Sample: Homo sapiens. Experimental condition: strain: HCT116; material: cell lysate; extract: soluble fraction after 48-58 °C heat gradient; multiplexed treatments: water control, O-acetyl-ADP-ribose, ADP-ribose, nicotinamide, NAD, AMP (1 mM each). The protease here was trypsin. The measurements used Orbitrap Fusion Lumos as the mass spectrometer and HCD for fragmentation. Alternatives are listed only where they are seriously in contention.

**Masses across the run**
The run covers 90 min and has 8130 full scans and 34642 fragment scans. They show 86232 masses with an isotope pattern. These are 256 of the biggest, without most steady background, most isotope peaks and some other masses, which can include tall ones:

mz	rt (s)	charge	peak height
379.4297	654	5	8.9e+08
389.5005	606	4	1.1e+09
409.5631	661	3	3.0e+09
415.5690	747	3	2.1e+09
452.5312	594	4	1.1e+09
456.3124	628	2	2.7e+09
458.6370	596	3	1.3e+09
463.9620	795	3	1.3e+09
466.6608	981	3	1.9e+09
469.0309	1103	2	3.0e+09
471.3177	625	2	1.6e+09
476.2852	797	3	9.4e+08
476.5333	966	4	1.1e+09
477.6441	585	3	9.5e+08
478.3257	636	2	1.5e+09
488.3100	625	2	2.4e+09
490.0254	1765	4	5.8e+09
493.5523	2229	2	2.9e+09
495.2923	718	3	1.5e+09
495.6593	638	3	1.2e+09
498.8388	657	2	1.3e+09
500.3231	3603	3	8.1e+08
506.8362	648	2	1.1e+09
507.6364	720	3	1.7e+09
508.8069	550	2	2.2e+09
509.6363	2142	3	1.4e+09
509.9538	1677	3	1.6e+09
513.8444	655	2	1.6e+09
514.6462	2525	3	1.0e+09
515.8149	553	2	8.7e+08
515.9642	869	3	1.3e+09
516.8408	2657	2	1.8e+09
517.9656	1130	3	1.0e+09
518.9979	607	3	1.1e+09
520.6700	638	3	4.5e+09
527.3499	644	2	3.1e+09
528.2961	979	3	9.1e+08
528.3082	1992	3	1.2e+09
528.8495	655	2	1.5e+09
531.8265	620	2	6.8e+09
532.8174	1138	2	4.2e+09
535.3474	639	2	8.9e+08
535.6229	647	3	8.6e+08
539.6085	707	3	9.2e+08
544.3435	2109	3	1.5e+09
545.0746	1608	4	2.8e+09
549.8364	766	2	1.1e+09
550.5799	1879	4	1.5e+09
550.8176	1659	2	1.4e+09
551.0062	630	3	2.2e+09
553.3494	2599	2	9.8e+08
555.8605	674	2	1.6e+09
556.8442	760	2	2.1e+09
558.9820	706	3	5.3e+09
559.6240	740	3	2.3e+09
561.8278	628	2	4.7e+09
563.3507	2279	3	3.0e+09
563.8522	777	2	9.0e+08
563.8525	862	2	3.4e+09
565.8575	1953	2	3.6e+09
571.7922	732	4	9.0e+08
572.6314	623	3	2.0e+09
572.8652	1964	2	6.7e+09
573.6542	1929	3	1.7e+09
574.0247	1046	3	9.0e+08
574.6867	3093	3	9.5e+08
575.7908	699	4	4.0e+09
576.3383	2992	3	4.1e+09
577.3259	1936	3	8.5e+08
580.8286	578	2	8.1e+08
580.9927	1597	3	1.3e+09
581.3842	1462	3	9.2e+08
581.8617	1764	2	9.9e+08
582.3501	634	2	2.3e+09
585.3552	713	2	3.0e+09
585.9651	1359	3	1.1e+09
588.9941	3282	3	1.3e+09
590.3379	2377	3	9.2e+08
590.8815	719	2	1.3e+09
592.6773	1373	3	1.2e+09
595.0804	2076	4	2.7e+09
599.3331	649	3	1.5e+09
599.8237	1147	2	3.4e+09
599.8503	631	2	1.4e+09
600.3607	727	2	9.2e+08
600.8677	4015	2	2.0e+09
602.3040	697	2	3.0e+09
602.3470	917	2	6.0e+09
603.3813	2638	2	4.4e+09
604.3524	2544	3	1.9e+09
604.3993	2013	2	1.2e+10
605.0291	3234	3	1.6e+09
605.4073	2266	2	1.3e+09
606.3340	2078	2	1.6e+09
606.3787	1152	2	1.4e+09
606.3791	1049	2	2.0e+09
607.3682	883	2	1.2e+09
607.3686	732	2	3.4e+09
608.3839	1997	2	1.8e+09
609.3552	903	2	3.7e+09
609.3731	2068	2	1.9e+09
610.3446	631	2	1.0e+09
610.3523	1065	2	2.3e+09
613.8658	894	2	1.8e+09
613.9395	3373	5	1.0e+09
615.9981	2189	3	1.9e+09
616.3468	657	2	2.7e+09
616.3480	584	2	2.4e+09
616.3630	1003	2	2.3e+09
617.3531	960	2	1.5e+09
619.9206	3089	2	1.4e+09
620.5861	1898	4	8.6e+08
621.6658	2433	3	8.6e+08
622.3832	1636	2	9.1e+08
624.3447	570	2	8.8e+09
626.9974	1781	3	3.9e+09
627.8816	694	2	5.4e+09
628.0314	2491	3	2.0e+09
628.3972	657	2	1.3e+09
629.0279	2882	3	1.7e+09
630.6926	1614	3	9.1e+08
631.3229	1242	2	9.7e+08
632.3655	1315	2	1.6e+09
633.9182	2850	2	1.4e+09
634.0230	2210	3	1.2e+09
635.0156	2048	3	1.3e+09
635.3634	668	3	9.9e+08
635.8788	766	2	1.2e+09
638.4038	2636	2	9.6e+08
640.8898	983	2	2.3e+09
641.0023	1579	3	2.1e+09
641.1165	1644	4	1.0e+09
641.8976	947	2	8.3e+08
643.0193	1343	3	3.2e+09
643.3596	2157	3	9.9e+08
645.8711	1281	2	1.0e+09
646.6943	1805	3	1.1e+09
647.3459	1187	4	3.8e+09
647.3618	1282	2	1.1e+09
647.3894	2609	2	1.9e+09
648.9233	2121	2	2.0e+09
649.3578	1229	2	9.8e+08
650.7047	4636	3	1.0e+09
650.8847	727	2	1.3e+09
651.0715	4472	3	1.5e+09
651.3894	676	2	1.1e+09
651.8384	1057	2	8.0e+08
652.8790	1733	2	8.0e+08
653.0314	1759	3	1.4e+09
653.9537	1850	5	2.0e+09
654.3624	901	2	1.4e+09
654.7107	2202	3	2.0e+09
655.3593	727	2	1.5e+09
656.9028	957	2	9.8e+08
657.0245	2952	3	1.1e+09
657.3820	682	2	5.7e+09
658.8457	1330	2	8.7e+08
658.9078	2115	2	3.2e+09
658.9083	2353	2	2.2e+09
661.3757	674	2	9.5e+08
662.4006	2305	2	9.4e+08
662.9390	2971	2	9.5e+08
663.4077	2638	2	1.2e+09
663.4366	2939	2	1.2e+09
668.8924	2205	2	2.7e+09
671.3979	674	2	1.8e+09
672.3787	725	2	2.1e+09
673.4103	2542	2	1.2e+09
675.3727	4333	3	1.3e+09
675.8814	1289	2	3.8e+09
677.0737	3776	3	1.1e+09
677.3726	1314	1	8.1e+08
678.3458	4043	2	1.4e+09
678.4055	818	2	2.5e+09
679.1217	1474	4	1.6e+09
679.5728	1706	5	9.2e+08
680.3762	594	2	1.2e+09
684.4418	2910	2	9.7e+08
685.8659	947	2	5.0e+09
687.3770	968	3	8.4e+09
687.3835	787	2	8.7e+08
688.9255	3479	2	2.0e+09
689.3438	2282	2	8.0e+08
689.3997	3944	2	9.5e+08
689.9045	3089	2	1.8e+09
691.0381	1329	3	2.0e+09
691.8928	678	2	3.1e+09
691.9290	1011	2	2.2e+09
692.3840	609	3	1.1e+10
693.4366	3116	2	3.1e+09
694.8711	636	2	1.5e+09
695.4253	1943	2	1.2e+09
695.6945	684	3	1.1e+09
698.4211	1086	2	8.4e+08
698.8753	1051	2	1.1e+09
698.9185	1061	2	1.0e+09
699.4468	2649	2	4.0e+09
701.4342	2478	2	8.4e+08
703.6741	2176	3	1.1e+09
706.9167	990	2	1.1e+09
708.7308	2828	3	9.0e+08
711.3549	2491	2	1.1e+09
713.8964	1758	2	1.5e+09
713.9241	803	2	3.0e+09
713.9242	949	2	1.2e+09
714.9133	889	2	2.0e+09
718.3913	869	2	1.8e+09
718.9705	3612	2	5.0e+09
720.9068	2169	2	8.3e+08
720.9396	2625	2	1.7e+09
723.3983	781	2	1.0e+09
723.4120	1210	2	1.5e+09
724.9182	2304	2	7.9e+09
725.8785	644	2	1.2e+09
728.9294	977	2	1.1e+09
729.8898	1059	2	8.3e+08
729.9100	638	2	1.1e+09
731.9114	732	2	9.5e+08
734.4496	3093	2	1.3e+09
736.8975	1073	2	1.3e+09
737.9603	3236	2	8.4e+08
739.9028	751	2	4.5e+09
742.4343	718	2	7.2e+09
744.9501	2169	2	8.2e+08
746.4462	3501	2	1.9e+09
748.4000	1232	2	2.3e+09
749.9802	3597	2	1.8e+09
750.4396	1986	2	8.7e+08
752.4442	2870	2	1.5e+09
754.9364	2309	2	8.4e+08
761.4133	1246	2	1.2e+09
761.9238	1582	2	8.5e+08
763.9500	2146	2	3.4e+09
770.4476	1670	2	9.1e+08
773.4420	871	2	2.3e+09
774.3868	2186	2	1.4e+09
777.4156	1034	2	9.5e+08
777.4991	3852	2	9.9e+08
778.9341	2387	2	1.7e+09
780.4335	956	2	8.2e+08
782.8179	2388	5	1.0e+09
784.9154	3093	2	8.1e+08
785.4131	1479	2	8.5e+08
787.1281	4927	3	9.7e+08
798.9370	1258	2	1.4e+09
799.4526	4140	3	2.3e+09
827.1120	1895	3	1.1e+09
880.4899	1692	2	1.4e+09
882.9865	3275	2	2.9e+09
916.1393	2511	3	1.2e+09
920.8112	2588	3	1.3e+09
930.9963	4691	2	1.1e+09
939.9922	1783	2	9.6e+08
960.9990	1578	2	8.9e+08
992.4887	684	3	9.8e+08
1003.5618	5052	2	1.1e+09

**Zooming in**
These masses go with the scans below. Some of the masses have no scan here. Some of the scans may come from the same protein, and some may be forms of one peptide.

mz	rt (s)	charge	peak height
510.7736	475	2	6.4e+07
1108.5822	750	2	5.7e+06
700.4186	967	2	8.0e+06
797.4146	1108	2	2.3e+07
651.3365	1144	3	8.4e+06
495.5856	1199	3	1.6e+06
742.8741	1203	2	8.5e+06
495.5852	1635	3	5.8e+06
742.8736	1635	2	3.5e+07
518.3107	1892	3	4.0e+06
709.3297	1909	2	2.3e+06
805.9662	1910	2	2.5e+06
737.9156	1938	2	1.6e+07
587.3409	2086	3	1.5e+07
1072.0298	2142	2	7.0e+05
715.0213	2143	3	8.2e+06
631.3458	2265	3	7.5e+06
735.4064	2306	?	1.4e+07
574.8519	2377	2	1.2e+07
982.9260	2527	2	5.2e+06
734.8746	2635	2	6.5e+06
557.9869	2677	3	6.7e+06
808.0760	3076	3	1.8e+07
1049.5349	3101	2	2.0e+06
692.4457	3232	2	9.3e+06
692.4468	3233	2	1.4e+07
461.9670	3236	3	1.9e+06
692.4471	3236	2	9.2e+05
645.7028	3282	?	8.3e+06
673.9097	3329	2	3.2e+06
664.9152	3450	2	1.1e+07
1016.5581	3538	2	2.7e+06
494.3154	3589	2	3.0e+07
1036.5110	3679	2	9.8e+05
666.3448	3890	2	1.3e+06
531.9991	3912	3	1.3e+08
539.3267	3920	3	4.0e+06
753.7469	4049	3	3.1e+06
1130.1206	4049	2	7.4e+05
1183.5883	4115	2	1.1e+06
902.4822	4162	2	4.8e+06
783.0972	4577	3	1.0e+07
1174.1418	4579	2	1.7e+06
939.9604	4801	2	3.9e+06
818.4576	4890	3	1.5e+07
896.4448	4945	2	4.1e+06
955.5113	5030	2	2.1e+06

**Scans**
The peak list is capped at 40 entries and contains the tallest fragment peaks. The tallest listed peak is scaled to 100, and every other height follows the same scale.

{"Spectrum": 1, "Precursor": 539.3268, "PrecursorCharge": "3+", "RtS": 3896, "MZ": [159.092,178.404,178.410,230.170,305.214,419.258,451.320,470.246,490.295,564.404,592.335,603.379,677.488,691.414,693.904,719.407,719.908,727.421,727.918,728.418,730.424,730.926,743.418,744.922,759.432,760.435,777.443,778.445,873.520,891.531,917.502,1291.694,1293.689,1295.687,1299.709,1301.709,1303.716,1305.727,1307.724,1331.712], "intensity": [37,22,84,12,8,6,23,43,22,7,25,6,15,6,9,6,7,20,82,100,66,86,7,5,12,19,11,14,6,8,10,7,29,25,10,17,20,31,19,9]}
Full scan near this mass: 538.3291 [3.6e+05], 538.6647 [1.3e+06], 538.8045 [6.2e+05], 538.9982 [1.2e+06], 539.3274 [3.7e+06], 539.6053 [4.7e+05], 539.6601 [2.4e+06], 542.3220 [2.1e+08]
Explained peaks:
y1 +K(tmtpro)	451.320
y2 +L	564.404
y3 +L	677.488
b1 +(tmtpro)-N	419.258
b2 +A	490.295
intact tag	305.214
Candidate: (tmtpro)-NAAGALDLLK(tmtpro), carrying a sodium ion in place of a proton (+21.982 Da) at an undetermined site
Posterior probability: 0.40
Could also be: none of these [0.60]
Source protein: Transcription elongation factor A protein 1 (TCEA1, P23193), if the peptide is right

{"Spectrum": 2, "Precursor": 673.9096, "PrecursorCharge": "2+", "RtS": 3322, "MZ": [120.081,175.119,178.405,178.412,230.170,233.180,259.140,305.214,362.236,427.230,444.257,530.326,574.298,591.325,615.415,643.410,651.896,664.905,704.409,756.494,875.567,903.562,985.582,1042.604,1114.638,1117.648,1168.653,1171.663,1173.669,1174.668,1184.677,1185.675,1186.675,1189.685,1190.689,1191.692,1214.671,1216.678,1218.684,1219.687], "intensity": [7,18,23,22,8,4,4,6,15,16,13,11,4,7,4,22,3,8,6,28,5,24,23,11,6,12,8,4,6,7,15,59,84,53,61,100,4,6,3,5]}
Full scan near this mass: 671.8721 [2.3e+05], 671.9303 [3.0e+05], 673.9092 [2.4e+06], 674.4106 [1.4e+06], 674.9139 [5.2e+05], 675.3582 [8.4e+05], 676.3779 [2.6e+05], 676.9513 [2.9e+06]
Explained peaks:
y1 +R	175.119
y4 +PAT	444.257
y5 +F	591.325
y6 +L	704.409
y9 +PAL	985.582
b1 +(tmtpro)-G	362.236
b3 +PA	530.326
b4 +L	643.410
b5 +L	756.494
b6 +F	903.562
y2-NH3	259.140
y4-NH3	427.230
y5-NH3	574.298
a4	615.415
a6	875.567
precursor-H2O^2	664.905
Imm-F	120.081
intact tag	305.214
Candidate: (tmtpro)-GPALLFPATR
Posterior probability: 0.99
Could also be: -
Source protein: Tribbles homolog 1 (TRIB1, Q96RU8)

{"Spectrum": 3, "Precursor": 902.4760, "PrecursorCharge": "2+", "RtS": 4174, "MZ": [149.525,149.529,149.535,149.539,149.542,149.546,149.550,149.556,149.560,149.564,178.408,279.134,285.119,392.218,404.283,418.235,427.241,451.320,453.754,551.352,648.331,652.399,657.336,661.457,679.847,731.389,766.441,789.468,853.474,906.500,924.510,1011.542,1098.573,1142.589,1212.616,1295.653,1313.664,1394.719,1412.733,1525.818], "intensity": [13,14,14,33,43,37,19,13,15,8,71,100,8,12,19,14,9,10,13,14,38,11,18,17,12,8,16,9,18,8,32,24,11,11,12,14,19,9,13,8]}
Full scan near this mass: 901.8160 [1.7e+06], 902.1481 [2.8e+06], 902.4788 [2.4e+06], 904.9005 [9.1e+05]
Explained peaks:
y2 +PY	279.134
y3 +L	392.218
b1 +(tmtpro)-V	404.283
b2 +F	551.352
b3 +T	652.399
b4 +N	766.441
b5 +S	853.474
b6 +A	924.510
b7 +S	1011.542
b8 +S	1098.573
b9 +N	1212.616
b10 +T	1313.664
b11 +V	1412.733
b12 +L	1525.818
b6-H2O	906.500
b10-H2O	1295.653
b11-H2O	1394.719
Candidate: (tmtpro)-VFTNSASSNTVLPY
Posterior probability: 0.99
Could also be: -
Source protein: Myocardin-related transcription factor B (MRTFB, Q9ULH7)

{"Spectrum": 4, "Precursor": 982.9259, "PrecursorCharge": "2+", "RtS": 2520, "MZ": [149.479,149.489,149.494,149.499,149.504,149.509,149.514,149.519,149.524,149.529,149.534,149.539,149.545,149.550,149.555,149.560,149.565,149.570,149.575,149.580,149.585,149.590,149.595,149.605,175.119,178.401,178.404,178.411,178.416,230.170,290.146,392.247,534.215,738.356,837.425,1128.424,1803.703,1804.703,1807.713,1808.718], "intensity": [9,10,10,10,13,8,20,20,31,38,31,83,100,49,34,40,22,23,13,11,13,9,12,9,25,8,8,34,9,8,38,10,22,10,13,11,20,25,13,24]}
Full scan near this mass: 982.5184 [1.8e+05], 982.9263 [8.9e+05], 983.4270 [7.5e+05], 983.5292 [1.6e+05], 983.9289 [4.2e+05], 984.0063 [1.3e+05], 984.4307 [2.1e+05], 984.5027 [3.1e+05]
Explained peaks:
y1 +R	175.119
y2 +D	290.146
y4 +ED	534.215
y9	1128.424
b1 +(tmtpro)-S	392.247
b3 +C(cam)W	738.356
b4 +V	837.425
Candidate: (tmtpro)-SC(cam)WVC(cam)FATDEDDR
Posterior probability: 0.90
Could also be: -
Source protein: E3 ubiquitin-protein ligase MARCHF5 (MARCHF5, Q9NX47)

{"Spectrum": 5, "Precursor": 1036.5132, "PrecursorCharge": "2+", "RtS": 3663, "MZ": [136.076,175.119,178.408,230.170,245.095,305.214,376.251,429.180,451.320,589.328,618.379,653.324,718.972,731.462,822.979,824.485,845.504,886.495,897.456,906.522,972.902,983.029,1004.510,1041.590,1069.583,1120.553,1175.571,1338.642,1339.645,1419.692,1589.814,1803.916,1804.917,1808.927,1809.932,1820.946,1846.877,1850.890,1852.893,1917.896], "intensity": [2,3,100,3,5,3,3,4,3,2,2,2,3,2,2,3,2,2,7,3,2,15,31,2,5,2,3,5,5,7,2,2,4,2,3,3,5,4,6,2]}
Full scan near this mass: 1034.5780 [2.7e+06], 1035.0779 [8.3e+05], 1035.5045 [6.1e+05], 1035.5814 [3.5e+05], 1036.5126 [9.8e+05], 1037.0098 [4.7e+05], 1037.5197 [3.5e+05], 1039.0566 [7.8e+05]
Explained peaks:
y1 +R	175.119
y8	886.495
y10 +C(cam)E	1175.571
y12 +PF	1419.692
b3 +(tmtpro)-SM(ox)N	653.324
b3-CH4SO	589.328
precursor-CH4SO^2	1004.510
intact tag	305.214
Candidate: (tmtpro)-SM(ox)NPFC(cam)EIAVEEAVR
Posterior probability: 0.60
Could also be: none of these [0.40]
Source protein: Electron transfer flavoprotein subunit beta (ETFB, P38117), if the peptide is right

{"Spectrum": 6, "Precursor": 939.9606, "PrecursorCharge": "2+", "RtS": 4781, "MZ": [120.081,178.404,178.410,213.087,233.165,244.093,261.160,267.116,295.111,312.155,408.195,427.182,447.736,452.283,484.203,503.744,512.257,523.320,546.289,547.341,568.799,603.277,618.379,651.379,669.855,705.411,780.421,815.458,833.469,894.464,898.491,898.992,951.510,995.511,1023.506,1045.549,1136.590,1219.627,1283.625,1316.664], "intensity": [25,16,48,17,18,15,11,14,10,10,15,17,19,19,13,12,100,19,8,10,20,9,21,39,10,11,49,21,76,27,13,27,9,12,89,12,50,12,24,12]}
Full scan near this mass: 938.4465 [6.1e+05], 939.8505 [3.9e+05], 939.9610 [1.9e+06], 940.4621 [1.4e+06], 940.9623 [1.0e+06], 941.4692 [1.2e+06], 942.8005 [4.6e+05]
Explained peaks:
b1 +(tmtpro)-F	452.283
b2 +A	523.320
b3 +Q	651.379
b4 +E	780.421
b5 +N	894.464
b6 +E	1023.506
b7 +L	1136.590
b8 +M(ox)	1283.625
b8-CH4SO	1219.627
a6	995.511
internal LM(ox)F	408.195
Imm-F	120.081
Candidate: (tmtpro)-FAQENELM(ox)FLETS
Posterior probability: 0.99
Could also be: -
Source protein: Ras-related protein Rab-4A (RAB4A, P20338) (or a close relative)

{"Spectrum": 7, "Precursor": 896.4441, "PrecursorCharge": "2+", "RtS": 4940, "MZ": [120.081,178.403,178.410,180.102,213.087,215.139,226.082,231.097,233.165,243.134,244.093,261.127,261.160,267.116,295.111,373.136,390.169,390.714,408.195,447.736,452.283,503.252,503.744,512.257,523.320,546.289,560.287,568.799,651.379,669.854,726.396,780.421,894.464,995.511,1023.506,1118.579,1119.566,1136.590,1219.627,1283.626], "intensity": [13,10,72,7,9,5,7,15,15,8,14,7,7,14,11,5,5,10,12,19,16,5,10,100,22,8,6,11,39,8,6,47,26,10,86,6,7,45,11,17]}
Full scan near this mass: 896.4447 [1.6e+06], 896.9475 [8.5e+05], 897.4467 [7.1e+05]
Against scan 6, this peptide measures about 87.03 Da lighter. Recurring here: scan 6's b1, b2, b3, b4, b5, b6, b7 and b8.
Explained peaks:
b1 +(tmtpro)-F	452.283
b2 +A	523.320
b3 +Q	651.379
b4 +E	780.421
b5 +N	894.464
b6 +E	1023.506
b7 +L	1136.590
b8 +M(ox)	1283.626
y2-H2O	231.097
b7-H2O	1118.579
b7-NH3	1119.566
b8-CH4SO	1219.627
a6	995.511
internal EL-CO	215.139
internal EN-H2O	226.082
internal FL-CO	233.165
internal EL	243.134
internal EN	244.093
internal LM(ox)	261.127
internal FL	261.160
internal M(ox)F-CO	267.116
internal M(ox)F	295.111
internal ENE	373.136
internal ELM(ox)	390.169
internal LM(ox)F	408.195
Imm-F	120.081
Candidate: (tmtpro)-FAQENELM(ox)FLET
Posterior probability: 0.99
Could also be: -
Source protein: Ras-related protein Rab-4A (RAB4A, P20338) (or a close relative)

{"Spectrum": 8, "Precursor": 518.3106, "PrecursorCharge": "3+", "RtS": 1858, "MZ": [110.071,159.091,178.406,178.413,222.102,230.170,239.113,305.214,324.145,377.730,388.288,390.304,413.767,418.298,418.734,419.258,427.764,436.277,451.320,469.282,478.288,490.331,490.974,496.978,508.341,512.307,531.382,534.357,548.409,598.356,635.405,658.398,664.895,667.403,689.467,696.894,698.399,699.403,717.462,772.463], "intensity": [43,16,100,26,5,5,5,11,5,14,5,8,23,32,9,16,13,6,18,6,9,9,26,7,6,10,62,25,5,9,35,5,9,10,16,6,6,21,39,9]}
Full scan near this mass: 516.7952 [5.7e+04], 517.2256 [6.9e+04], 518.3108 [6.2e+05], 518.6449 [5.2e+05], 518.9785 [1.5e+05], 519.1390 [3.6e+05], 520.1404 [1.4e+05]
Explained peaks:
y1 +K(tmtpro)	451.320
y2 +M(ox)	598.356
y3 +T	699.403
y4^2 +H	418.734
b1 +(tmtpro)-I	418.298
b2 +L	531.382
b3 +W	717.462
b4^2 +H	427.764
b5^2 +T	478.288
y2-CH4SO	534.357
y3-CH4SO	635.405
y4-CH4SO	772.463
b5-H2O^2	469.282
a1	390.304
a3	689.467
precursor-CH4SO^3	496.978
precursor-H2O^3	512.307
internal HT	239.113
internal WH	324.145
Imm-H	110.071
Imm-W	159.091
intact tag	305.214
Candidate: (tmtpro)-ILWHTM(ox)K(tmtpro)
Posterior probability: 0.99
Could also be: -
Source protein: E3 SUMO-protein ligase RanBP2 (RANBP2, P49792)

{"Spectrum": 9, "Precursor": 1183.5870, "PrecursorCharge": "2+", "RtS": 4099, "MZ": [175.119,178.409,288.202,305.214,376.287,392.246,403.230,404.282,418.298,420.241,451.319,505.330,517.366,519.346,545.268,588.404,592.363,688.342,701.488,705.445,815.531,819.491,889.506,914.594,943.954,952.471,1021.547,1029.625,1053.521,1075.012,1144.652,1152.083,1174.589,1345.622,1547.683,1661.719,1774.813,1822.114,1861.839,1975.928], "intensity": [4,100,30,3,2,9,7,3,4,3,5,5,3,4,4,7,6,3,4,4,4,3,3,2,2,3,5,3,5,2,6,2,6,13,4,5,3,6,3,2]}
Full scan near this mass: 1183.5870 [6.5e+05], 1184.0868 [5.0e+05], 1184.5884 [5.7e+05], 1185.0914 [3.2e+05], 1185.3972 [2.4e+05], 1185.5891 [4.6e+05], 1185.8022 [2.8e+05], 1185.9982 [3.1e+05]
Explained peaks: -
Candidate: no confident match

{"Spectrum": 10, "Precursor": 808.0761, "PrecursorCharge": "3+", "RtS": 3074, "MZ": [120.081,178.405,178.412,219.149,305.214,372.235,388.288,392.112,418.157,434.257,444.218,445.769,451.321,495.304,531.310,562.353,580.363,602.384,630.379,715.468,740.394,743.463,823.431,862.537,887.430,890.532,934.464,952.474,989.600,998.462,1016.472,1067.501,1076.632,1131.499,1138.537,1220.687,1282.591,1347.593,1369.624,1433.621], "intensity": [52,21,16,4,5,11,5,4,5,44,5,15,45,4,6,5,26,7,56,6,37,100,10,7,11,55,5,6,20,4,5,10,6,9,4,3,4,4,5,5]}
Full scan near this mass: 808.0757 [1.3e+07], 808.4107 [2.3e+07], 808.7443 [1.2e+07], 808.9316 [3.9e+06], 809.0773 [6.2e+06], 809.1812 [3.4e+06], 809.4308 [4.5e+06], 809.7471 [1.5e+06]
Explained peaks:
y1 +K(tmtpro)	451.321
y2 +E	580.363
y3 +C(cam)	740.394
y4 +M(ox)	887.430
y4^2	444.218
y5 +E	1016.472
y6 +D	1131.499
y10	1433.621
b1 +(tmtpro)-E	434.257
b2 +P	531.310
b3 +V	630.379
b4 +L	743.463
b5 +F	890.532
b6 +V	989.600
b7 +S	1076.632
b9 +GS	1220.687
y2-H2O	562.353
y4-CH4SO	823.431
y5-CH4SO	952.474
y5-H2O	998.462
y6-CH4SO	1067.501
y7-CH4SO	1138.537
y9-CH4SO	1282.591
y10-CH4SO	1369.624
a3	602.384
a4	715.468
a5	862.537
internal DEM(ox)	392.112
Imm-F	120.081
intact tag	305.214
Candidate: (tmtpro)-EPVLFVSGSADEM(ox)C(cam)EK(tmtpro)
Posterior probability: 0.99
Could also be: -
Source protein: Testis-expressed protein 30 (TEX30, Q5JUR7)

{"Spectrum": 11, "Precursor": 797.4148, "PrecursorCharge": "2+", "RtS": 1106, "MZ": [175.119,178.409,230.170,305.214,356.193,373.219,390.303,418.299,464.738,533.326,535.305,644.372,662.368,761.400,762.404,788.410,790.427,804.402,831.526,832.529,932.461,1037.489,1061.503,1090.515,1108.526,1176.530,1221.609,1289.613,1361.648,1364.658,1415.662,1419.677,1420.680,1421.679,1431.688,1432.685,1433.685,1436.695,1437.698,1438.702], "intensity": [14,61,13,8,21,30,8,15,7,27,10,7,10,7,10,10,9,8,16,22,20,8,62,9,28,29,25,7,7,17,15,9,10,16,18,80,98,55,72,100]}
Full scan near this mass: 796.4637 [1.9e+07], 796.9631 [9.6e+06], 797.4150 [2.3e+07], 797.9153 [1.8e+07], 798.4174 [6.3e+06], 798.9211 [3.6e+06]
Explained peaks:
y1 +R	175.119
y3 +PT	373.219
y6 +SAI	644.372
y7 +C(cam)	804.402
y8 +Q	932.461
y9 +E	1061.503
y10 +D	1176.530
b1 +(tmtpro)-L	418.299
b2 +D	533.326
b3 +E	662.368
b4 +Q	790.427
b6 +C(cam)S	1037.489
b7 +A	1108.526
b8 +I	1221.609
y3-NH3	356.193
b7-H2O	1090.515
a1	390.303
precursor-H2O^2	788.410
intact tag	305.214
Candidate: (tmtpro)-LDEQC(cam)SAIPTR
Posterior probability: 0.99
Could also be: -
Source protein: Anaphase-promoting complex subunit 4 (ANAPC4, Q9UJX5)

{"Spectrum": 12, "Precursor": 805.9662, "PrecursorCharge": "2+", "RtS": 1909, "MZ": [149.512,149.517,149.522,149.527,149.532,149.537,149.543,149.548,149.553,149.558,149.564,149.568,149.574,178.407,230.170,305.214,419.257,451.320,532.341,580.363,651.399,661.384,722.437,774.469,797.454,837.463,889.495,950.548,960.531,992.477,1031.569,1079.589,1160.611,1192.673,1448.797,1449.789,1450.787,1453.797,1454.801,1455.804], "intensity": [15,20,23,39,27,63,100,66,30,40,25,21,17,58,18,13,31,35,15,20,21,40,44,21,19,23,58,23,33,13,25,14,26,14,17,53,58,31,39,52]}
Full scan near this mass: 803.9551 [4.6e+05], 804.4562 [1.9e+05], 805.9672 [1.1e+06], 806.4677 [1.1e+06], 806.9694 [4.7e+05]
Explained peaks:
y1 +K(tmtpro)	451.320
y2 +E	580.363
y3 +A	651.399
y4 +A	722.437
y5 +D	837.463
y6 +L	950.548
y7 +E	1079.589
y8 +L	1192.673
b1 +(tmtpro)-N	419.257
b2 +L	532.341
b3 +E	661.384
b4 +L	774.469
b5 +D	889.495
b6 +A	960.531
b7 +A	1031.569
b8 +E	1160.611
precursor-NH3^2	797.454
intact tag	305.214
Candidate: (tmtpro)-NLELDAAEK(tmtpro)
Posterior probability: 0.99
Could also be: -
Source protein: Myocardin-related transcription factor B (MRTFB, Q9ULH7)

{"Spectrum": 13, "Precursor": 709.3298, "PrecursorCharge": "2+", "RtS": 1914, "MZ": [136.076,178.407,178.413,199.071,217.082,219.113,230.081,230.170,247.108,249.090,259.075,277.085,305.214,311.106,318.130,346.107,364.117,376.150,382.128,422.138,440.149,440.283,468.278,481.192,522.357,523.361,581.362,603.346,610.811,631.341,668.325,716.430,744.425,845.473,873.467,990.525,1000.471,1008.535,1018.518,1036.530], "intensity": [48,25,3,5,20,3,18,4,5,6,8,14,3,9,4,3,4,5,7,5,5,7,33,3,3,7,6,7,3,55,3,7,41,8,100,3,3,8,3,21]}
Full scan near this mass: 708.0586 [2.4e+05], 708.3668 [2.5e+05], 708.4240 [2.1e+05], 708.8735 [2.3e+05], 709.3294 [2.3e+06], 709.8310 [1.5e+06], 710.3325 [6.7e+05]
Explained peaks:
y3 +M(ox)ES	382.128
b1 +(tmtpro)-Y	468.278
b2 +Y	631.341
b3 +I	744.425
b4 +E	873.467
b5 +Y	1036.530
y2-H2O	217.082
y3-CH4SO	318.130
y3-H2O	364.117
y4-CH4SO	481.192
b5-H2O	1018.518
a1	440.283
a2	603.346
a3	716.430
a4	845.473
a5	1008.535
internal M(ox)E-CO	249.090
internal M(ox)E-H2O	259.075
internal M(ox)E	277.085
internal YM(ox)	311.106
internal EYM(ox)-H2O	422.138
internal EYM(ox)	440.149
Imm-Y	136.076
intact tag	305.214
Candidate: (tmtpro)-YYIEYM(ox)ES
Posterior probability: 0.98
Could also be: -
Source protein: Bifunctional arginine demethylase and lysyl-hydroxylase JMJD6 (JMJD6, Q6NYC1)

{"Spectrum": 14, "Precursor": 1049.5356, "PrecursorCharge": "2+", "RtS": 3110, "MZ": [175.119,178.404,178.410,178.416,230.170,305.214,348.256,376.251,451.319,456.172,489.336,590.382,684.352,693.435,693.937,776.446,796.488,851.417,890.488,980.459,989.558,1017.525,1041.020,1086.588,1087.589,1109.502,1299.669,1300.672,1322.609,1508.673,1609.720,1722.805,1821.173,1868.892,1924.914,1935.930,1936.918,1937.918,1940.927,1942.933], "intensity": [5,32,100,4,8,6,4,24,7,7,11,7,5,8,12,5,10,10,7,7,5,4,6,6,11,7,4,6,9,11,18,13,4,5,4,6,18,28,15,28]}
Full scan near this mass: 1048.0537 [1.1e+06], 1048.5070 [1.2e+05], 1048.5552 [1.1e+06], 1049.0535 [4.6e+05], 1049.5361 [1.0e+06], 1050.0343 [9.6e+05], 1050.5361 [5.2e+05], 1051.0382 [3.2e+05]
Explained peaks:
y1 +R	175.119
y7	851.417
y8 +E	980.459
y9 +E	1109.502
y11 +NV	1322.609
y13 +GE	1508.673
y14 +T	1609.720
y15 +L	1722.805
b1 +(tmtpro)-A	376.251
b2 +L	489.336
b3 +T	590.382
b5 +GE	776.446
b6 +N	890.488
b7 +V	989.558
b10-H2O	1300.672
a1	348.256
precursor-NH3^2	1041.020
intact tag	305.214
Candidate: (tmtpro)-ALTGENVEEAFVQC(cam)AR
Posterior probability: 0.99
Could also be: -
Source protein: Ras-related protein Rab-4A (RAB4A, P20338)

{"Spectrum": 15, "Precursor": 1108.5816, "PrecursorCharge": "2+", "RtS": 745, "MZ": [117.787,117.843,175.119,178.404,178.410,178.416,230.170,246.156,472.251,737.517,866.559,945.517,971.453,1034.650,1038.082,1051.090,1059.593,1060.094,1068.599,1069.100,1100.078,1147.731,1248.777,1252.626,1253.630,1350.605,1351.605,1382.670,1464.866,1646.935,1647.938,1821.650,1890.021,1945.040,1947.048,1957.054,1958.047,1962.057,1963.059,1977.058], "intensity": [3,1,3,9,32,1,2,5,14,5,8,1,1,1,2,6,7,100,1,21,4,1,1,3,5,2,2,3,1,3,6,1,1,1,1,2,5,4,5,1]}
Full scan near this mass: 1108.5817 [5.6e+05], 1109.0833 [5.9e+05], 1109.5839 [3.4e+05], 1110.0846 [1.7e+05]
Explained peaks:
y1 +R	175.119
y2 +A	246.156
y4 +PE	472.251
y12	1350.605
b1 +(tmtpro)-K(tmtpro)	737.517
b2 +E	866.559
b4 +PA	1034.650
b5 +I	1147.731
b6 +T	1248.777
y9-H3PO4	971.453
y12-H3PO4	1252.626
b10-H3PO4	1646.935
precursor-H3PO4^2	1059.593
precursor-NH3^2	1100.078
y12 isotope	1351.605
Candidate: (tmtpro)-K(tmtpro)EPAITSQNS(ph)PEAR
Posterior probability: 0.80
Could also be: (tmtpro)-K(tmtpro)EPAITS(ph)QNSPEAR [0.15]
The peaks do not settle the modification site.
Source protein: Transcription elongation factor A protein 1 (TCEA1, P23193)

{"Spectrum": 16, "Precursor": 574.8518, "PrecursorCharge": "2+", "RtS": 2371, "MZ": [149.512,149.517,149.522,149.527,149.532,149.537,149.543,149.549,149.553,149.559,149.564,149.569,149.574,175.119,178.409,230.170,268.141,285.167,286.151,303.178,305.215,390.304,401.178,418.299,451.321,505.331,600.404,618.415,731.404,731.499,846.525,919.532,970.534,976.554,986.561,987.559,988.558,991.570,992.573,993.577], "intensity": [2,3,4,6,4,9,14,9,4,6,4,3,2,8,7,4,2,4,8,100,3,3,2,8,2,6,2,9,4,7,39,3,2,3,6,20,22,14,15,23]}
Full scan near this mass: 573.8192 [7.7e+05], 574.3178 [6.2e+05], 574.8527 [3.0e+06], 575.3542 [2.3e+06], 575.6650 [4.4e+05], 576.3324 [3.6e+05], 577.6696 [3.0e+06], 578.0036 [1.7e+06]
Explained peaks:
y1 +R	175.119
y2 +Q	303.178
y6	731.404
b1 +(tmtpro)-L	418.299
b2 +S	505.331
b3 +L	618.415
b4 +L	731.499
b5 +D	846.525
y2-H2O	285.167
y2-NH3	286.151
y3-NH3	401.178
b3-H2O	600.404
a1	390.304
intact tag	305.215
Candidate: (tmtpro)-LSLLDQR
Posterior probability: 0.99
Could also be: -
Source protein: Transcription regulator protein BACH1 (BACH1, O14867)

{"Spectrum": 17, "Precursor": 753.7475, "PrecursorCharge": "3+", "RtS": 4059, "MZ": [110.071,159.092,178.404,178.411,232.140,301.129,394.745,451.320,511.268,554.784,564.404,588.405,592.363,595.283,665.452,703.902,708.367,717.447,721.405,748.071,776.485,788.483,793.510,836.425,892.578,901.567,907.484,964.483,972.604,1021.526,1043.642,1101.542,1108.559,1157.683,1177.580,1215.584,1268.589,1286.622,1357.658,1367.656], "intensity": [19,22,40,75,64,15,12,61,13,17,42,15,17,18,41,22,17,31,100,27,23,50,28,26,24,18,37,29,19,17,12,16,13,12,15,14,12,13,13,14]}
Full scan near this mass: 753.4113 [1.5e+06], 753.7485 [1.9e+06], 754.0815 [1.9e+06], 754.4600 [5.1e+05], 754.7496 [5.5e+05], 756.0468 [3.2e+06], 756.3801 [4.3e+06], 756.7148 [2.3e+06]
Explained peaks:
y1 +K(tmtpro)	451.320
y2 +L	564.404
y3 +T	665.452
y4 +Q	793.510
y5 +V	892.578
b3 +(tmtpro)-SSL	592.363
b4 +E	721.405
b5 +W	907.484
b6 +N	1021.526
b7 +S	1108.559
b8 +C(cam)	1268.589
b9 +V	1367.656
y4-NH3	776.485
precursor-NH3^3	748.071
internal WN	301.129
Imm-W	159.092
Candidate: (tmtpro)-SSLEWNSC(cam)VVQTLK(tmtpro)
Posterior probability: 0.99
Could also be: -
Source protein: E3 SUMO-protein ligase RanBP2 (RANBP2, P49792) (or a close relative)

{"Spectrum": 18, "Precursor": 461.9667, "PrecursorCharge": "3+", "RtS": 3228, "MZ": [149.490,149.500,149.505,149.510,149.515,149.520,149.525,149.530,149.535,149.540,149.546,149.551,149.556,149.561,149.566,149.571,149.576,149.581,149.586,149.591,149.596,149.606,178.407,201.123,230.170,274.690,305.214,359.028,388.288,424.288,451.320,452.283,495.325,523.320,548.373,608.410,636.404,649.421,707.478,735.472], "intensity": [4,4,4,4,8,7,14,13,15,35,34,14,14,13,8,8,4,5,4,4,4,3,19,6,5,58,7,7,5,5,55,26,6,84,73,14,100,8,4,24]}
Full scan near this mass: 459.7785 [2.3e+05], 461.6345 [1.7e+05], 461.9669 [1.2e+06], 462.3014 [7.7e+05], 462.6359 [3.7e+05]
Explained peaks:
y1 +K(tmtpro)	451.320
y2 +P	548.373
y2^2	274.690
y3 +T	649.421
b1 +(tmtpro)-F	452.283
b2 +A	523.320
b3 +L	636.404
b4 +V	735.472
a1	424.288
a2	495.325
a3	608.410
a4	707.478
internal VT	201.123
intact tag	305.214
Candidate: (tmtpro)-FALVTPK(tmtpro)
Posterior probability: 0.98
Could also be: -
Source protein: E3 SUMO-protein ligase RanBP2 (RANBP2, P49792)

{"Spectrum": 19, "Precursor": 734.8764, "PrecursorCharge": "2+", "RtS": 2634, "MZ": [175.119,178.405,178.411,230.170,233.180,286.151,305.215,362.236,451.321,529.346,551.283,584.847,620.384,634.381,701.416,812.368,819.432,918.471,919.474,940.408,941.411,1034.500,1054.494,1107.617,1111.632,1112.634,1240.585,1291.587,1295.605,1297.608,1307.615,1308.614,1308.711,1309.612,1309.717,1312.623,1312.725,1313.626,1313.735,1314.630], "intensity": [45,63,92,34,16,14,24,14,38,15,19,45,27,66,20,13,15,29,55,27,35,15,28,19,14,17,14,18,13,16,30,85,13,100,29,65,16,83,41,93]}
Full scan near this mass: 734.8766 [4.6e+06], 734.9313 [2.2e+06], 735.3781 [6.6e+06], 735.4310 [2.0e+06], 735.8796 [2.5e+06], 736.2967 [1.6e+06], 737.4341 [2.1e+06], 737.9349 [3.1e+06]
Explained peaks:
y1 +R	175.119
y4 +IIQ	529.346
y7 +MEE	918.471
b2 +(tmtpro)-MD	551.283
b5 +MEE	940.408
y2-NH3	286.151
intact tag	305.215
Candidate: (tmtpro)-MDMEEIIQR
Posterior probability: 0.90
Could also be: -
Source protein: Polyadenylate-binding protein-interacting protein 1 (PAIP1, Q9H074)

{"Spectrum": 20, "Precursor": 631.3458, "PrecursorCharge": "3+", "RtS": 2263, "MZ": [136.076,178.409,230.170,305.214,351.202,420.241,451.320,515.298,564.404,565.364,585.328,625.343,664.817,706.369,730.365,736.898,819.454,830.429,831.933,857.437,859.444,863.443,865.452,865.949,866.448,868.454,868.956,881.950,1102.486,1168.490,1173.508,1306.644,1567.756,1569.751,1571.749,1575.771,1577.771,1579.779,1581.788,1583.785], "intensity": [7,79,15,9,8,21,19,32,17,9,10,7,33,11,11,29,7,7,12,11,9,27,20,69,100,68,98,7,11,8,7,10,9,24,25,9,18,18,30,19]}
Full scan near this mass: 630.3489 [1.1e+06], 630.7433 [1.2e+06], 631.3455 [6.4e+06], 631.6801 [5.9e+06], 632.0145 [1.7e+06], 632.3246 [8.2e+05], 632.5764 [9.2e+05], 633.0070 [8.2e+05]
Explained peaks: -
Candidate: not identified

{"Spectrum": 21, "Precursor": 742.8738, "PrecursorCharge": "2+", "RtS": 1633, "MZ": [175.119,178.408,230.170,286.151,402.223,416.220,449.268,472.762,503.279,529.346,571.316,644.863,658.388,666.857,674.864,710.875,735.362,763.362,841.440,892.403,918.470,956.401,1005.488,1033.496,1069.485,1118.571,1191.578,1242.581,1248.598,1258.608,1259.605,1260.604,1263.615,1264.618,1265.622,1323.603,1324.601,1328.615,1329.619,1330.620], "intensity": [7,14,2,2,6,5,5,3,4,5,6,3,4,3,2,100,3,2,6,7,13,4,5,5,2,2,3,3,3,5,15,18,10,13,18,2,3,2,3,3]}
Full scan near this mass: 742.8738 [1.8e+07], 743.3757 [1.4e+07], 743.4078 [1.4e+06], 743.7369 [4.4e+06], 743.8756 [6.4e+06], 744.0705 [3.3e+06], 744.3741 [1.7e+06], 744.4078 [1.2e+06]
Against scan 19, the neutral mass is about 15.99 Da heavier. Recurring here: that scan's y1, y4 and y7. Moved by the same mass: that scan's b5 to 956.401.
Explained peaks:
y1 +R	175.119
y4 +IIQ	529.346
y5 +E	658.388
y7 +ME	918.470
y8 +D	1033.496
b5	956.401
b6 +I	1069.485
y2-NH3	286.151
b2-CH4SO	503.279
b4-CH4SO	763.362
b5-CH4SO	892.403
b6-CH4SO	1005.488
b7-CH4SO	1118.571
precursor-CH4SO^2	710.875
Candidate: (tmtpro)-M(ox)DMEEIIQR
Posterior probability: 0.90
Could also be: -
Source protein: Polyadenylate-binding protein-interacting protein 1 (PAIP1, Q9H074)

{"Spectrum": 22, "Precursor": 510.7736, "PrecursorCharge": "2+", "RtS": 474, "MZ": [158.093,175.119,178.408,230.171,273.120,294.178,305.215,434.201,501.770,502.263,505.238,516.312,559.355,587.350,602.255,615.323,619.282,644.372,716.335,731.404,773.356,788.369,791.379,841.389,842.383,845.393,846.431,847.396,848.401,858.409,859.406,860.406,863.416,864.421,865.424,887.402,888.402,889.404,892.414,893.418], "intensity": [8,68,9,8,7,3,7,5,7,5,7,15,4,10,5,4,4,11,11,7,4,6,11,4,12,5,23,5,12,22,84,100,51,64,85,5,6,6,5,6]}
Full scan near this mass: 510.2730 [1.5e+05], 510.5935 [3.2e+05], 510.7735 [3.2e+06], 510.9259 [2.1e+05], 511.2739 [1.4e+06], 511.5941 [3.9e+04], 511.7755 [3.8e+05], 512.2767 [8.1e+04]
Explained peaks:
y1 +R	175.119
y4 +GSD	434.201
y5 +A	505.238
y6 +N	619.282
b2 +(tmtpro)-PN	516.312
b3 +A	587.350
b4 +G	644.372
b5 +S	731.404
b6 +D	846.431
y1-NH3	158.093
y2-NH3	273.120
y6-NH3	602.255
a3	559.355
precursor-H2O^2	501.770
precursor-NH3^2	502.263
intact tag	305.215
Candidate: (tmtpro)-PNAGSDR
Posterior probability: 0.99
Could also be: -
Source protein: E3 SUMO-protein ligase RanBP2 (RANBP2, P49792) (or a close relative)

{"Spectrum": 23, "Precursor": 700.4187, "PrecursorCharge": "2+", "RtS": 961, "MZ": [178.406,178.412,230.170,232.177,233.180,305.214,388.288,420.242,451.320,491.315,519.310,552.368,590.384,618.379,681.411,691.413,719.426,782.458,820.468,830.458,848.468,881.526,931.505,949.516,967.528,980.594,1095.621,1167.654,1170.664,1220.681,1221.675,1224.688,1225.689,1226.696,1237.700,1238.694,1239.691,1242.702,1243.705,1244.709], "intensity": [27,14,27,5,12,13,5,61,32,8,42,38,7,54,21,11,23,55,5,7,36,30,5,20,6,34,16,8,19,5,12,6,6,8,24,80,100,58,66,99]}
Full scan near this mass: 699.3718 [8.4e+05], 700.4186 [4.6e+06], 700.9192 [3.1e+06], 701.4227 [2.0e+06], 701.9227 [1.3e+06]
Explained peaks:
y1 +K(tmtpro)	451.320
y2 +T	552.368
y3 +E	681.411
y4 +T	782.458
y5 +V	881.526
y6 +V	980.594
b1 +(tmtpro)-D	420.242
b2 +V	519.310
b3 +V	618.379
b4 +T	719.426
b5 +E	848.468
b6 +T	949.516
b5-H2O	830.458
b6-H2O	931.505
a2	491.315
a3	590.384
precursor-H2O^2	691.413
intact tag	305.214
Candidate: (tmtpro)-DVVTETK(tmtpro)
Posterior probability: 0.99
Could also be: -
Source protein: Disintegrin and metalloproteinase domain-containing protein 15 (ADAM15, Q13444)

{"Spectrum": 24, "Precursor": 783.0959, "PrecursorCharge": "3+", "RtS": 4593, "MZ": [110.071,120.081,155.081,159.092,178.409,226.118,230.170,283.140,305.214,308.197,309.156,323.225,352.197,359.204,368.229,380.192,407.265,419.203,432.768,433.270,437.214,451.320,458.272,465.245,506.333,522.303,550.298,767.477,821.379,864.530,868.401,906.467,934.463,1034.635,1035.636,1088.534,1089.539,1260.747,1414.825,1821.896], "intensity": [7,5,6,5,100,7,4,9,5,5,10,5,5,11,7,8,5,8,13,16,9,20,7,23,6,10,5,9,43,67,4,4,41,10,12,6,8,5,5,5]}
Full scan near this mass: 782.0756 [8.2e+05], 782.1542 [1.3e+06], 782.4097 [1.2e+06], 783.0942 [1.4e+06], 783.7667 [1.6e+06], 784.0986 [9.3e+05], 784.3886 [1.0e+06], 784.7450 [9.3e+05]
Explained peaks:
y3 +PSR	359.204
y4 +V	458.272
y7 +PLV	767.477
y8 +P	864.530
y8^2	432.768
y10 +GI	1034.635
b1 +(tmtpro)-C(cam)	465.245
b5	821.379
b6 +L	934.463
b8 +PG	1088.534
a6	906.467
internal PG	155.081
internal PGA	226.118
internal GPGA	283.140
internal IPP	308.197
internal PGPG	309.156
internal PGPGA	380.192
internal PPLV	407.265
internal PGPGAG	437.214
internal PPLVV	506.333
intact tag	305.214
y10 isotope	1035.636
b8 isotope	1089.539
Candidate: (tmtpro)-C(cam)PSGDLPGPGAGIPPLVVPSR
Posterior probability: 0.90
Could also be: -
Source protein: Disintegrin and metalloproteinase domain-containing protein 15 (ADAM15, Q13444)

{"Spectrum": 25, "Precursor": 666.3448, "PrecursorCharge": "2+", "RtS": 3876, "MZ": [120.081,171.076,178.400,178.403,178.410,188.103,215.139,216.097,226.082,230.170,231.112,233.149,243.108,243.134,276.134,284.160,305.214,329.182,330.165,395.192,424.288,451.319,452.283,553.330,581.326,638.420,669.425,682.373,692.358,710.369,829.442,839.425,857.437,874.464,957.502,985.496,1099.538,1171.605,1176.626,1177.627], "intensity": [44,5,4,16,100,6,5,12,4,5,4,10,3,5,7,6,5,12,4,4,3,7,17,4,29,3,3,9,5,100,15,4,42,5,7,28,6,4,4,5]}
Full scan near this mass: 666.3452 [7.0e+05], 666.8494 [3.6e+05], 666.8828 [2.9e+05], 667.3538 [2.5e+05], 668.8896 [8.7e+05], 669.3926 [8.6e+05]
Explained peaks:
y2 +TL	233.149
b1 +(tmtpro)-F	452.283
b2 +E	581.326
b3 +E	710.369
b4 +F	857.437
b5 +Q	985.496
b6 +N	1099.538
y2-H2O	215.139
y3-H2O	329.182
y3-NH3	330.165
b3-H2O	692.358
b4-H2O	839.425
a1	424.288
a2	553.330
a3	682.373
a4	829.442
a5	957.502
internal NT-CO	188.103
internal NT	216.097
internal QN	243.108
internal FQ	276.134
Imm-F	120.081
intact tag	305.214
Candidate: (tmtpro)-FEEFQNTL
Posterior probability: 0.99
Could also be: -
Source protein: Alpha-taxilin (TXLNA, P40222)

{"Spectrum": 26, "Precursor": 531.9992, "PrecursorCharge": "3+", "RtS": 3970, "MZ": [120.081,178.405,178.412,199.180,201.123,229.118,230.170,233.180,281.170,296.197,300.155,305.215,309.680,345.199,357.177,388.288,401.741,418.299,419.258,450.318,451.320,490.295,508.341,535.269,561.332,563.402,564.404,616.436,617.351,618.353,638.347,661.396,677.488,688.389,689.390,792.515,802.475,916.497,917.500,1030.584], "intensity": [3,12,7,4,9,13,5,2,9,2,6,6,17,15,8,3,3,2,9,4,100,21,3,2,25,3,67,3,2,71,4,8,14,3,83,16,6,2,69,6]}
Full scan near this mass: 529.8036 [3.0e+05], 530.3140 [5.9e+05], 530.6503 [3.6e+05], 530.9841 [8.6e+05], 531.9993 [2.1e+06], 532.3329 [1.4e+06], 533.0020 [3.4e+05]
Explained peaks:
y1 +K(tmtpro)	451.320
y2 +L	564.404
y3 +L	677.488
y4 +D	792.515
b1 +(tmtpro)-N	419.258
b2 +A	490.295
b3 +A	561.332
b4 +G	618.353
b5 +A	689.390
b6 +L	802.475
b7 +D	917.500
b8 +L	1030.584
a5	661.396
internal LD-CO	201.123
internal LD	229.118
internal ALD	300.155
internal GALD	357.177
intact tag	305.215
Candidate: (tmtpro)-NAAGALDLLK(tmtpro)
Posterior probability: 0.99
Could also be: -
Source protein: Transcription elongation factor A protein 1 (TCEA1, P23193)

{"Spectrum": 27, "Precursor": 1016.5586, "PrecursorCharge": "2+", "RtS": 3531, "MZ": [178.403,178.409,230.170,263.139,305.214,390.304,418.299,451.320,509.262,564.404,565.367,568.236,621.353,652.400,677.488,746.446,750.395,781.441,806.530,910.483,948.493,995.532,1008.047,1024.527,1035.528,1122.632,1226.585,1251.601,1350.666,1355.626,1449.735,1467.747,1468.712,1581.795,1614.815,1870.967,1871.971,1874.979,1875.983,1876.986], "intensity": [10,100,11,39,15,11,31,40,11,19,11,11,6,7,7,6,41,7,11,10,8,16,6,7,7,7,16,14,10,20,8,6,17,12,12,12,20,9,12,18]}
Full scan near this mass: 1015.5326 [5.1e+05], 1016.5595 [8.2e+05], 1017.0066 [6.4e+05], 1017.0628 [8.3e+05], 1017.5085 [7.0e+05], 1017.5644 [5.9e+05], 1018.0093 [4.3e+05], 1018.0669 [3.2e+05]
Explained peaks:
y1 +K(tmtpro)	451.320
y2 +I	564.404
y3 +I	677.488
y4 +E	806.530
y7 +NSD	1122.632
y10 +SEE	1467.747
y11 +F	1614.815
b1 +(tmtpro)-I	418.299
b2 +F	565.367
b3 +S	652.400
b4 +E	781.441
b5 +E	910.483
b6 +N	1024.527
b8 +SD	1226.585
b9 +E	1355.626
b10 +I	1468.712
b11 +I	1581.795
y10-H2O	1449.735
a1	390.304
precursor-NH3^2	1008.047
intact tag	305.214
Candidate: (tmtpro)-IFSEENSDEIIK(tmtpro)
Posterior probability: 0.99
Could also be: -
Source protein: Anaphase-promoting complex subunit 4 (ANAPC4, Q9UJX5)

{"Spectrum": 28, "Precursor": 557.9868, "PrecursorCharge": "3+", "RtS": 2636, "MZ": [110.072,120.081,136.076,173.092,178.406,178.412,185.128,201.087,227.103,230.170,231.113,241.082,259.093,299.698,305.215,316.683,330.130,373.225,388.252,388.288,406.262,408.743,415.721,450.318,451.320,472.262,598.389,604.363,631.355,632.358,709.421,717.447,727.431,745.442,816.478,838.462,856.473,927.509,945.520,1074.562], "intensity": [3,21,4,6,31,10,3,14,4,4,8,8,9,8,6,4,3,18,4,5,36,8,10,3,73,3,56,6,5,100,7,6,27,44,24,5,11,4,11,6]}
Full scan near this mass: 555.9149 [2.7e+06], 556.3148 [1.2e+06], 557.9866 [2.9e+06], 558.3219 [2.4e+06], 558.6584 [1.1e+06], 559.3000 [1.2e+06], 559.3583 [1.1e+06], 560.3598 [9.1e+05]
Explained peaks:
y1 +K(tmtpro)	451.320
y2 +F	598.389
y2^2	299.698
y3 +E	727.431
y4 +E	856.473
y5 +A	927.509
b1 +(tmtpro)-T	406.262
b3 +PE	632.358
b4 +L	745.442
b5 +A	816.478
b6 +E	945.520
b7 +E	1074.562
y3-H2O	709.421
y4-H2O	838.462
a3	604.363
a4	717.447
internal AE-CO	173.092
internal LA	185.128
internal AE	201.087
internal PE	227.103
internal EE-H2O	241.082
internal EE	259.093
internal AEE	330.130
Imm-F	120.081
intact tag	305.215
Candidate: (tmtpro)-TPELAEEFK(tmtpro)
Posterior probability: 0.99
Could also be: -
Source protein: E3 SUMO-protein ligase RanBP2 (RANBP2, P49792) (or a close relative)

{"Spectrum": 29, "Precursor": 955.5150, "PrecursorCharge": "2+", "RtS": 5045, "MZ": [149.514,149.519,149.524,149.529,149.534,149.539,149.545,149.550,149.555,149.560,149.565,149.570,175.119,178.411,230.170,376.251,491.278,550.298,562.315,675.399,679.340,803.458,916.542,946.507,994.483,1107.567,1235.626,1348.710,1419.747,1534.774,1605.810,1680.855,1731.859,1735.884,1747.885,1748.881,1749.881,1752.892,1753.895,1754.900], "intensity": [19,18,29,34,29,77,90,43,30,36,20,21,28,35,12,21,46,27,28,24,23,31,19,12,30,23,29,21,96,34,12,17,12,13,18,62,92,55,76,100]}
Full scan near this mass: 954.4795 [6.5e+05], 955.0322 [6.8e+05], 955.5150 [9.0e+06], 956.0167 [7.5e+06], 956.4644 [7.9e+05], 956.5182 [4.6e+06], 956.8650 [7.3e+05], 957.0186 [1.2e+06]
Explained peaks:
y1 +R	175.119
y4 +FVE	550.298
y5 +E	679.340
y8 +SVE	994.483
y9 +L	1107.567
y10 +Q	1235.626
y11 +L	1348.710
y12 +A	1419.747
y13 +D	1534.774
b1 +(tmtpro)-A	376.251
b2 +D	491.278
b3 +A	562.315
b4 +L	675.399
b5 +Q	803.458
b6 +L	916.542
precursor-H2O^2	946.507
Candidate: (tmtpro)-ADALQLSVEEFVER
Posterior probability: 0.99
Could also be: -
Source protein: Bifunctional arginine demethylase and lysyl-hydroxylase JMJD6 (JMJD6, Q6NYC1)

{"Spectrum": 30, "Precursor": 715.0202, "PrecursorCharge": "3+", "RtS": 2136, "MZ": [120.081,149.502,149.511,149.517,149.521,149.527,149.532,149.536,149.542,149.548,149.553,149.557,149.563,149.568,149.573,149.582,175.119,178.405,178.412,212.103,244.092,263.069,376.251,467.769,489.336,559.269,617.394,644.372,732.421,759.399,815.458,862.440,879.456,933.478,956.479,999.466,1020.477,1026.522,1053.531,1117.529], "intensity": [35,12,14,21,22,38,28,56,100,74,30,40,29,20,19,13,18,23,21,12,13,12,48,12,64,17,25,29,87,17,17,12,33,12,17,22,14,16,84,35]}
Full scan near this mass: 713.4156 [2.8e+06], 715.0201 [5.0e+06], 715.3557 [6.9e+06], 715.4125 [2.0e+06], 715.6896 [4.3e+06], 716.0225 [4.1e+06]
Explained peaks:
y1 +R	175.119
y5	644.372
y6 +D	759.399
y8 +NM(ox)	1020.477
y9 +P	1117.529
y9^2	559.269
b1 +(tmtpro)-A	376.251
b2 +I	489.336
b3 +Q	617.394
b4 +D	732.421
b5 +M(ox)	879.456
b6 +F	1026.522
y8-CH4SO	956.479
y9-CH4SO	1053.531
b5-CH4SO	815.458
Imm-F	120.081
Candidate: (tmtpro)-AIQDM(ox)FPNM(ox)DQEVIR
Posterior probability: 0.99
Could also be: -
Source protein: Toll-interacting protein (TOLLIP, Q9H0E2)

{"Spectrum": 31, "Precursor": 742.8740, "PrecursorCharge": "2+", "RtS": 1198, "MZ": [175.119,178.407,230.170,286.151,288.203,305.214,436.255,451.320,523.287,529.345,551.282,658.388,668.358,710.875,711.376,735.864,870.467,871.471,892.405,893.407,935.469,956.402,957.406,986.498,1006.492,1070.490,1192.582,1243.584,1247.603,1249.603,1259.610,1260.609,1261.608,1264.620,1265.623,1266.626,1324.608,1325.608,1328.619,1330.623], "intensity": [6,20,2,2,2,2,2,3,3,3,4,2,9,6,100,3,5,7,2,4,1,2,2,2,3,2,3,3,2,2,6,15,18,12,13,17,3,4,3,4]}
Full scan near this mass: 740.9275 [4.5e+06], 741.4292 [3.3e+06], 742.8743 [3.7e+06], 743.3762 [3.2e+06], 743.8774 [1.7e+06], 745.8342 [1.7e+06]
Same precursor as scan 21, but 7 min earlier. A modification may sit on another residue here, which would move the fragments between the two sites. Recurring here: that scan's b5, y1, y4 and y5.
Explained peaks:
y1 +R	175.119
y4 +IIQ	529.345
y5 +E	658.388
b1 +(tmtpro)-M	436.255
b2 +D	551.282
b5 +M(ox)EE	956.402
y2-NH3	286.151
y7-CH4SO	870.467
b5-CH4SO	892.405
a2	523.287
precursor-CH4SO^2	710.875
intact tag	305.214
b5 isotope	957.406
Candidate: (tmtpro)-MDM(ox)EEIIQR
Posterior probability: 0.90
Could also be: -
Source protein: Polyadenylate-binding protein-interacting protein 1 (PAIP1, Q9H074)

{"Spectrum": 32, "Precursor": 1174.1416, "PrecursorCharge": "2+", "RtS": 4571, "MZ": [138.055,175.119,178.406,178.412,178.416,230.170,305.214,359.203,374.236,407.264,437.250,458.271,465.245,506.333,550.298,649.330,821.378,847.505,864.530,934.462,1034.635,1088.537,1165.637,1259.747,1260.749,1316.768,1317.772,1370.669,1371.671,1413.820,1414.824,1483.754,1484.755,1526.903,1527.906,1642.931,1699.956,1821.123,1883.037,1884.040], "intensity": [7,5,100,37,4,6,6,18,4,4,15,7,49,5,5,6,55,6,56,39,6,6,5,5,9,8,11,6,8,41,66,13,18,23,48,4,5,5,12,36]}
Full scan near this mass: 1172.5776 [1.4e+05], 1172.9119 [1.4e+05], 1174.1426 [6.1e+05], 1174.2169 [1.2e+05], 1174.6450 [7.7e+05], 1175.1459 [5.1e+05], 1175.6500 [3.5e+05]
The same neutral mass as scan 24, at another charge and at about the same time. Shared peaks include scan 24's b1, b5, b6, b8, y3, y4, y8 and y10.
Explained peaks:
y1 +R	175.119
y3 +PS	359.203
y4 +V	458.271
y8	864.530
y10 +GI	1034.635
y13 +PGA	1259.747
y14 +G	1316.768
y15 +P	1413.820
y16 +L	1526.903
y20	1883.037
b1 +(tmtpro)-C(cam)	465.245
b3 +PS	649.330
b5 +GD	821.378
b6 +L	934.462
b8 +PG	1088.537
b12	1370.669
b13 +I	1483.754
y8-NH3	847.505
a1	437.250
precursor-NH3^2	1165.637
internal PPLV	407.264
internal PPLVV	506.333
intact tag	305.214
y14 isotope	1317.772
b12 isotope	1371.671
y15 isotope	1414.824
b13 isotope	1484.755
Candidate: (tmtpro)-C(cam)PSGDLPGPGAGIPPLVVPSR
Posterior probability: 0.99
Could also be: -
Source protein: Disintegrin and metalloproteinase domain-containing protein 15 (ADAM15, Q13444)

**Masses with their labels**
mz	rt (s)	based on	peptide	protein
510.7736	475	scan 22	(tmtpro)-PNAGSDR	RANBP2 (or a close relative)
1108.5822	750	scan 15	(tmtpro)-K(tmtpro)EPAITSQNS(ph)PEAR (site uncertain)	TCEA1
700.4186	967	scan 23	(tmtpro)-DVVTETK(tmtpro)	ADAM15
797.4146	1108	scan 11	(tmtpro)-LDEQC(cam)SAIPTR	ANAPC4
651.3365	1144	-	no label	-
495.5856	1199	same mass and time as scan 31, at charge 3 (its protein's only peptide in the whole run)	(tmtpro)-MDM(ox)EEIIQR	PAIP1 (rests on one peptide)
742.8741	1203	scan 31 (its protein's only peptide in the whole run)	(tmtpro)-MDM(ox)EEIIQR	PAIP1 (rests on one peptide)
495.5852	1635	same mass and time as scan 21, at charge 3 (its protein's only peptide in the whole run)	(tmtpro)-M(ox)DMEEIIQR	PAIP1 (rests on one peptide)
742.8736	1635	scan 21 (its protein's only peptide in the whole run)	(tmtpro)-M(ox)DMEEIIQR	PAIP1 (rests on one peptide)
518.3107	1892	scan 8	(tmtpro)-ILWHTM(ox)K(tmtpro)	RANBP2
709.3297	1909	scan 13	(tmtpro)-YYIEYM(ox)ES	JMJD6
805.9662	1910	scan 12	(tmtpro)-NLELDAAEK(tmtpro)	MRTFB
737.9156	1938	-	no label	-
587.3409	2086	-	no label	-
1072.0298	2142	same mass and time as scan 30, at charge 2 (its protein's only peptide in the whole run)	(tmtpro)-AIQDM(ox)FPNM(ox)DQEVIR	TOLLIP (rests on one peptide)
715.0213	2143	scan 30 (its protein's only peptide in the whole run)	(tmtpro)-AIQDM(ox)FPNM(ox)DQEVIR	TOLLIP (rests on one peptide)
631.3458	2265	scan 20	no label	-
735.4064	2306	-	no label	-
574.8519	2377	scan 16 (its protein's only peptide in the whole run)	(tmtpro)-LSLLDQR	BACH1 (rests on one peptide)
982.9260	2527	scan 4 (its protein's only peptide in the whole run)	(tmtpro)-SC(cam)WVC(cam)FATDEDDR	MARCHF5 (rests on one peptide)
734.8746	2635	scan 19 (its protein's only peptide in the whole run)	(tmtpro)-MDMEEIIQR	PAIP1 (rests on one peptide)
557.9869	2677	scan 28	(tmtpro)-TPELAEEFK(tmtpro)	RANBP2 (or a close relative)
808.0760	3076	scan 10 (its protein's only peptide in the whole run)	(tmtpro)-EPVLFVSGSADEM(ox)C(cam)EK(tmtpro)	TEX30 (rests on one peptide)
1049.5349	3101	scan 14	(tmtpro)-ALTGENVEEAFVQC(cam)AR	RAB4A
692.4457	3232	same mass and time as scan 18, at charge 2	(tmtpro)-FALVTPK(tmtpro)	RANBP2
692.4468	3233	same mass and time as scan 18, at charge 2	(tmtpro)-FALVTPK(tmtpro)	RANBP2
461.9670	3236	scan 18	(tmtpro)-FALVTPK(tmtpro)	RANBP2
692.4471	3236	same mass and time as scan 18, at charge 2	(tmtpro)-FALVTPK(tmtpro)	RANBP2
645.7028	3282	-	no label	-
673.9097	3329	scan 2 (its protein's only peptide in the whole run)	(tmtpro)-GPALLFPATR	TRIB1 (rests on one peptide)
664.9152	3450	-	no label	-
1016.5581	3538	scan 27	(tmtpro)-IFSEENSDEIIK(tmtpro)	ANAPC4
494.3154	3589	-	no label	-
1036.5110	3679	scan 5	(tmtpro)-SM(ox)NPFC(cam)EIAVEEAVR (uncertain)	ETFB, if the peptide is right
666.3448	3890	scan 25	(tmtpro)-FEEFQNTL	TXLNA
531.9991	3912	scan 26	(tmtpro)-NAAGALDLLK(tmtpro)	TCEA1
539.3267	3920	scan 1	(tmtpro)-NAAGALDLLK(tmtpro) with a sodium ion in place of a proton (+21.982 Da) (unlocalised) (only a guess)	TCEA1, if the peptide is right
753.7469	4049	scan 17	(tmtpro)-SSLEWNSC(cam)VVQTLK(tmtpro)	RANBP2 (or a close relative)
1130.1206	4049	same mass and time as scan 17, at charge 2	(tmtpro)-SSLEWNSC(cam)VVQTLK(tmtpro)	RANBP2 (or a close relative)
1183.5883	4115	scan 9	no label	-
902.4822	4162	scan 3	(tmtpro)-VFTNSASSNTVLPY	MRTFB
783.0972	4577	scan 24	(tmtpro)-C(cam)PSGDLPGPGAGIPPLVVPSR	ADAM15
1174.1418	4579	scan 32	(tmtpro)-C(cam)PSGDLPGPGAGIPPLVVPSR	ADAM15
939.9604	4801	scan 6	(tmtpro)-FAQENELM(ox)FLETS	RAB4A (or a close relative)
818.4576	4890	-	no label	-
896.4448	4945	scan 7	(tmtpro)-FAQENELM(ox)FLET	RAB4A (or a close relative)
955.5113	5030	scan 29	(tmtpro)-ADALQLSVEEFVER	JMJD6

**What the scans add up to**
- Scans 3 and 12: 2 peptides of Myocardin-related transcription factor B (MRTFB, Q9ULH7). These scans cover residues 551-559 and 791-804 of its 1088 residues.
- Scans 6, 7 and 14: 3 peptides of Ras-related protein Rab-4A (RAB4A, P20338). These scans cover residues 144-172 of its 218 residues. 2 of the peptides could also come from a close relative.
- Scans 8, 17, 18, 22 and 28: 5 peptides of E3 SUMO-protein ligase RanBP2 (RANBP2, P49792). These scans cover residues 199-212, 1256-1262, 1408-1414, 2128-2136 and 2960-2966 of its 3224 residues. 3 of the peptides could also come from a close relative.
- Scans 11 and 27: 2 peptides of Anaphase-promoting complex subunit 4 (ANAPC4, Q9UJX5). These scans cover residues 155-166 and 693-703 of its 808 residues.
- Scans 13 and 29: 2 peptides of Bifunctional arginine demethylase and lysyl-hydroxylase JMJD6 (JMJD6, Q6NYC1). These scans cover residues 49-62 and 116-123 of its 403 residues.
- Scans 15 and 26: 2 peptides of Transcription elongation factor A protein 1 (TCEA1, P23193). These scans cover residues 20-29 and 91-104 of its 301 residues. Scan 1 may belong here too.
- Scans 23, 24 and 32: 2 peptides of Disintegrin and metalloproteinase domain-containing protein 15 (ADAM15, Q13444). These scans cover residues 207-213 and 830-850 of its 863 residues.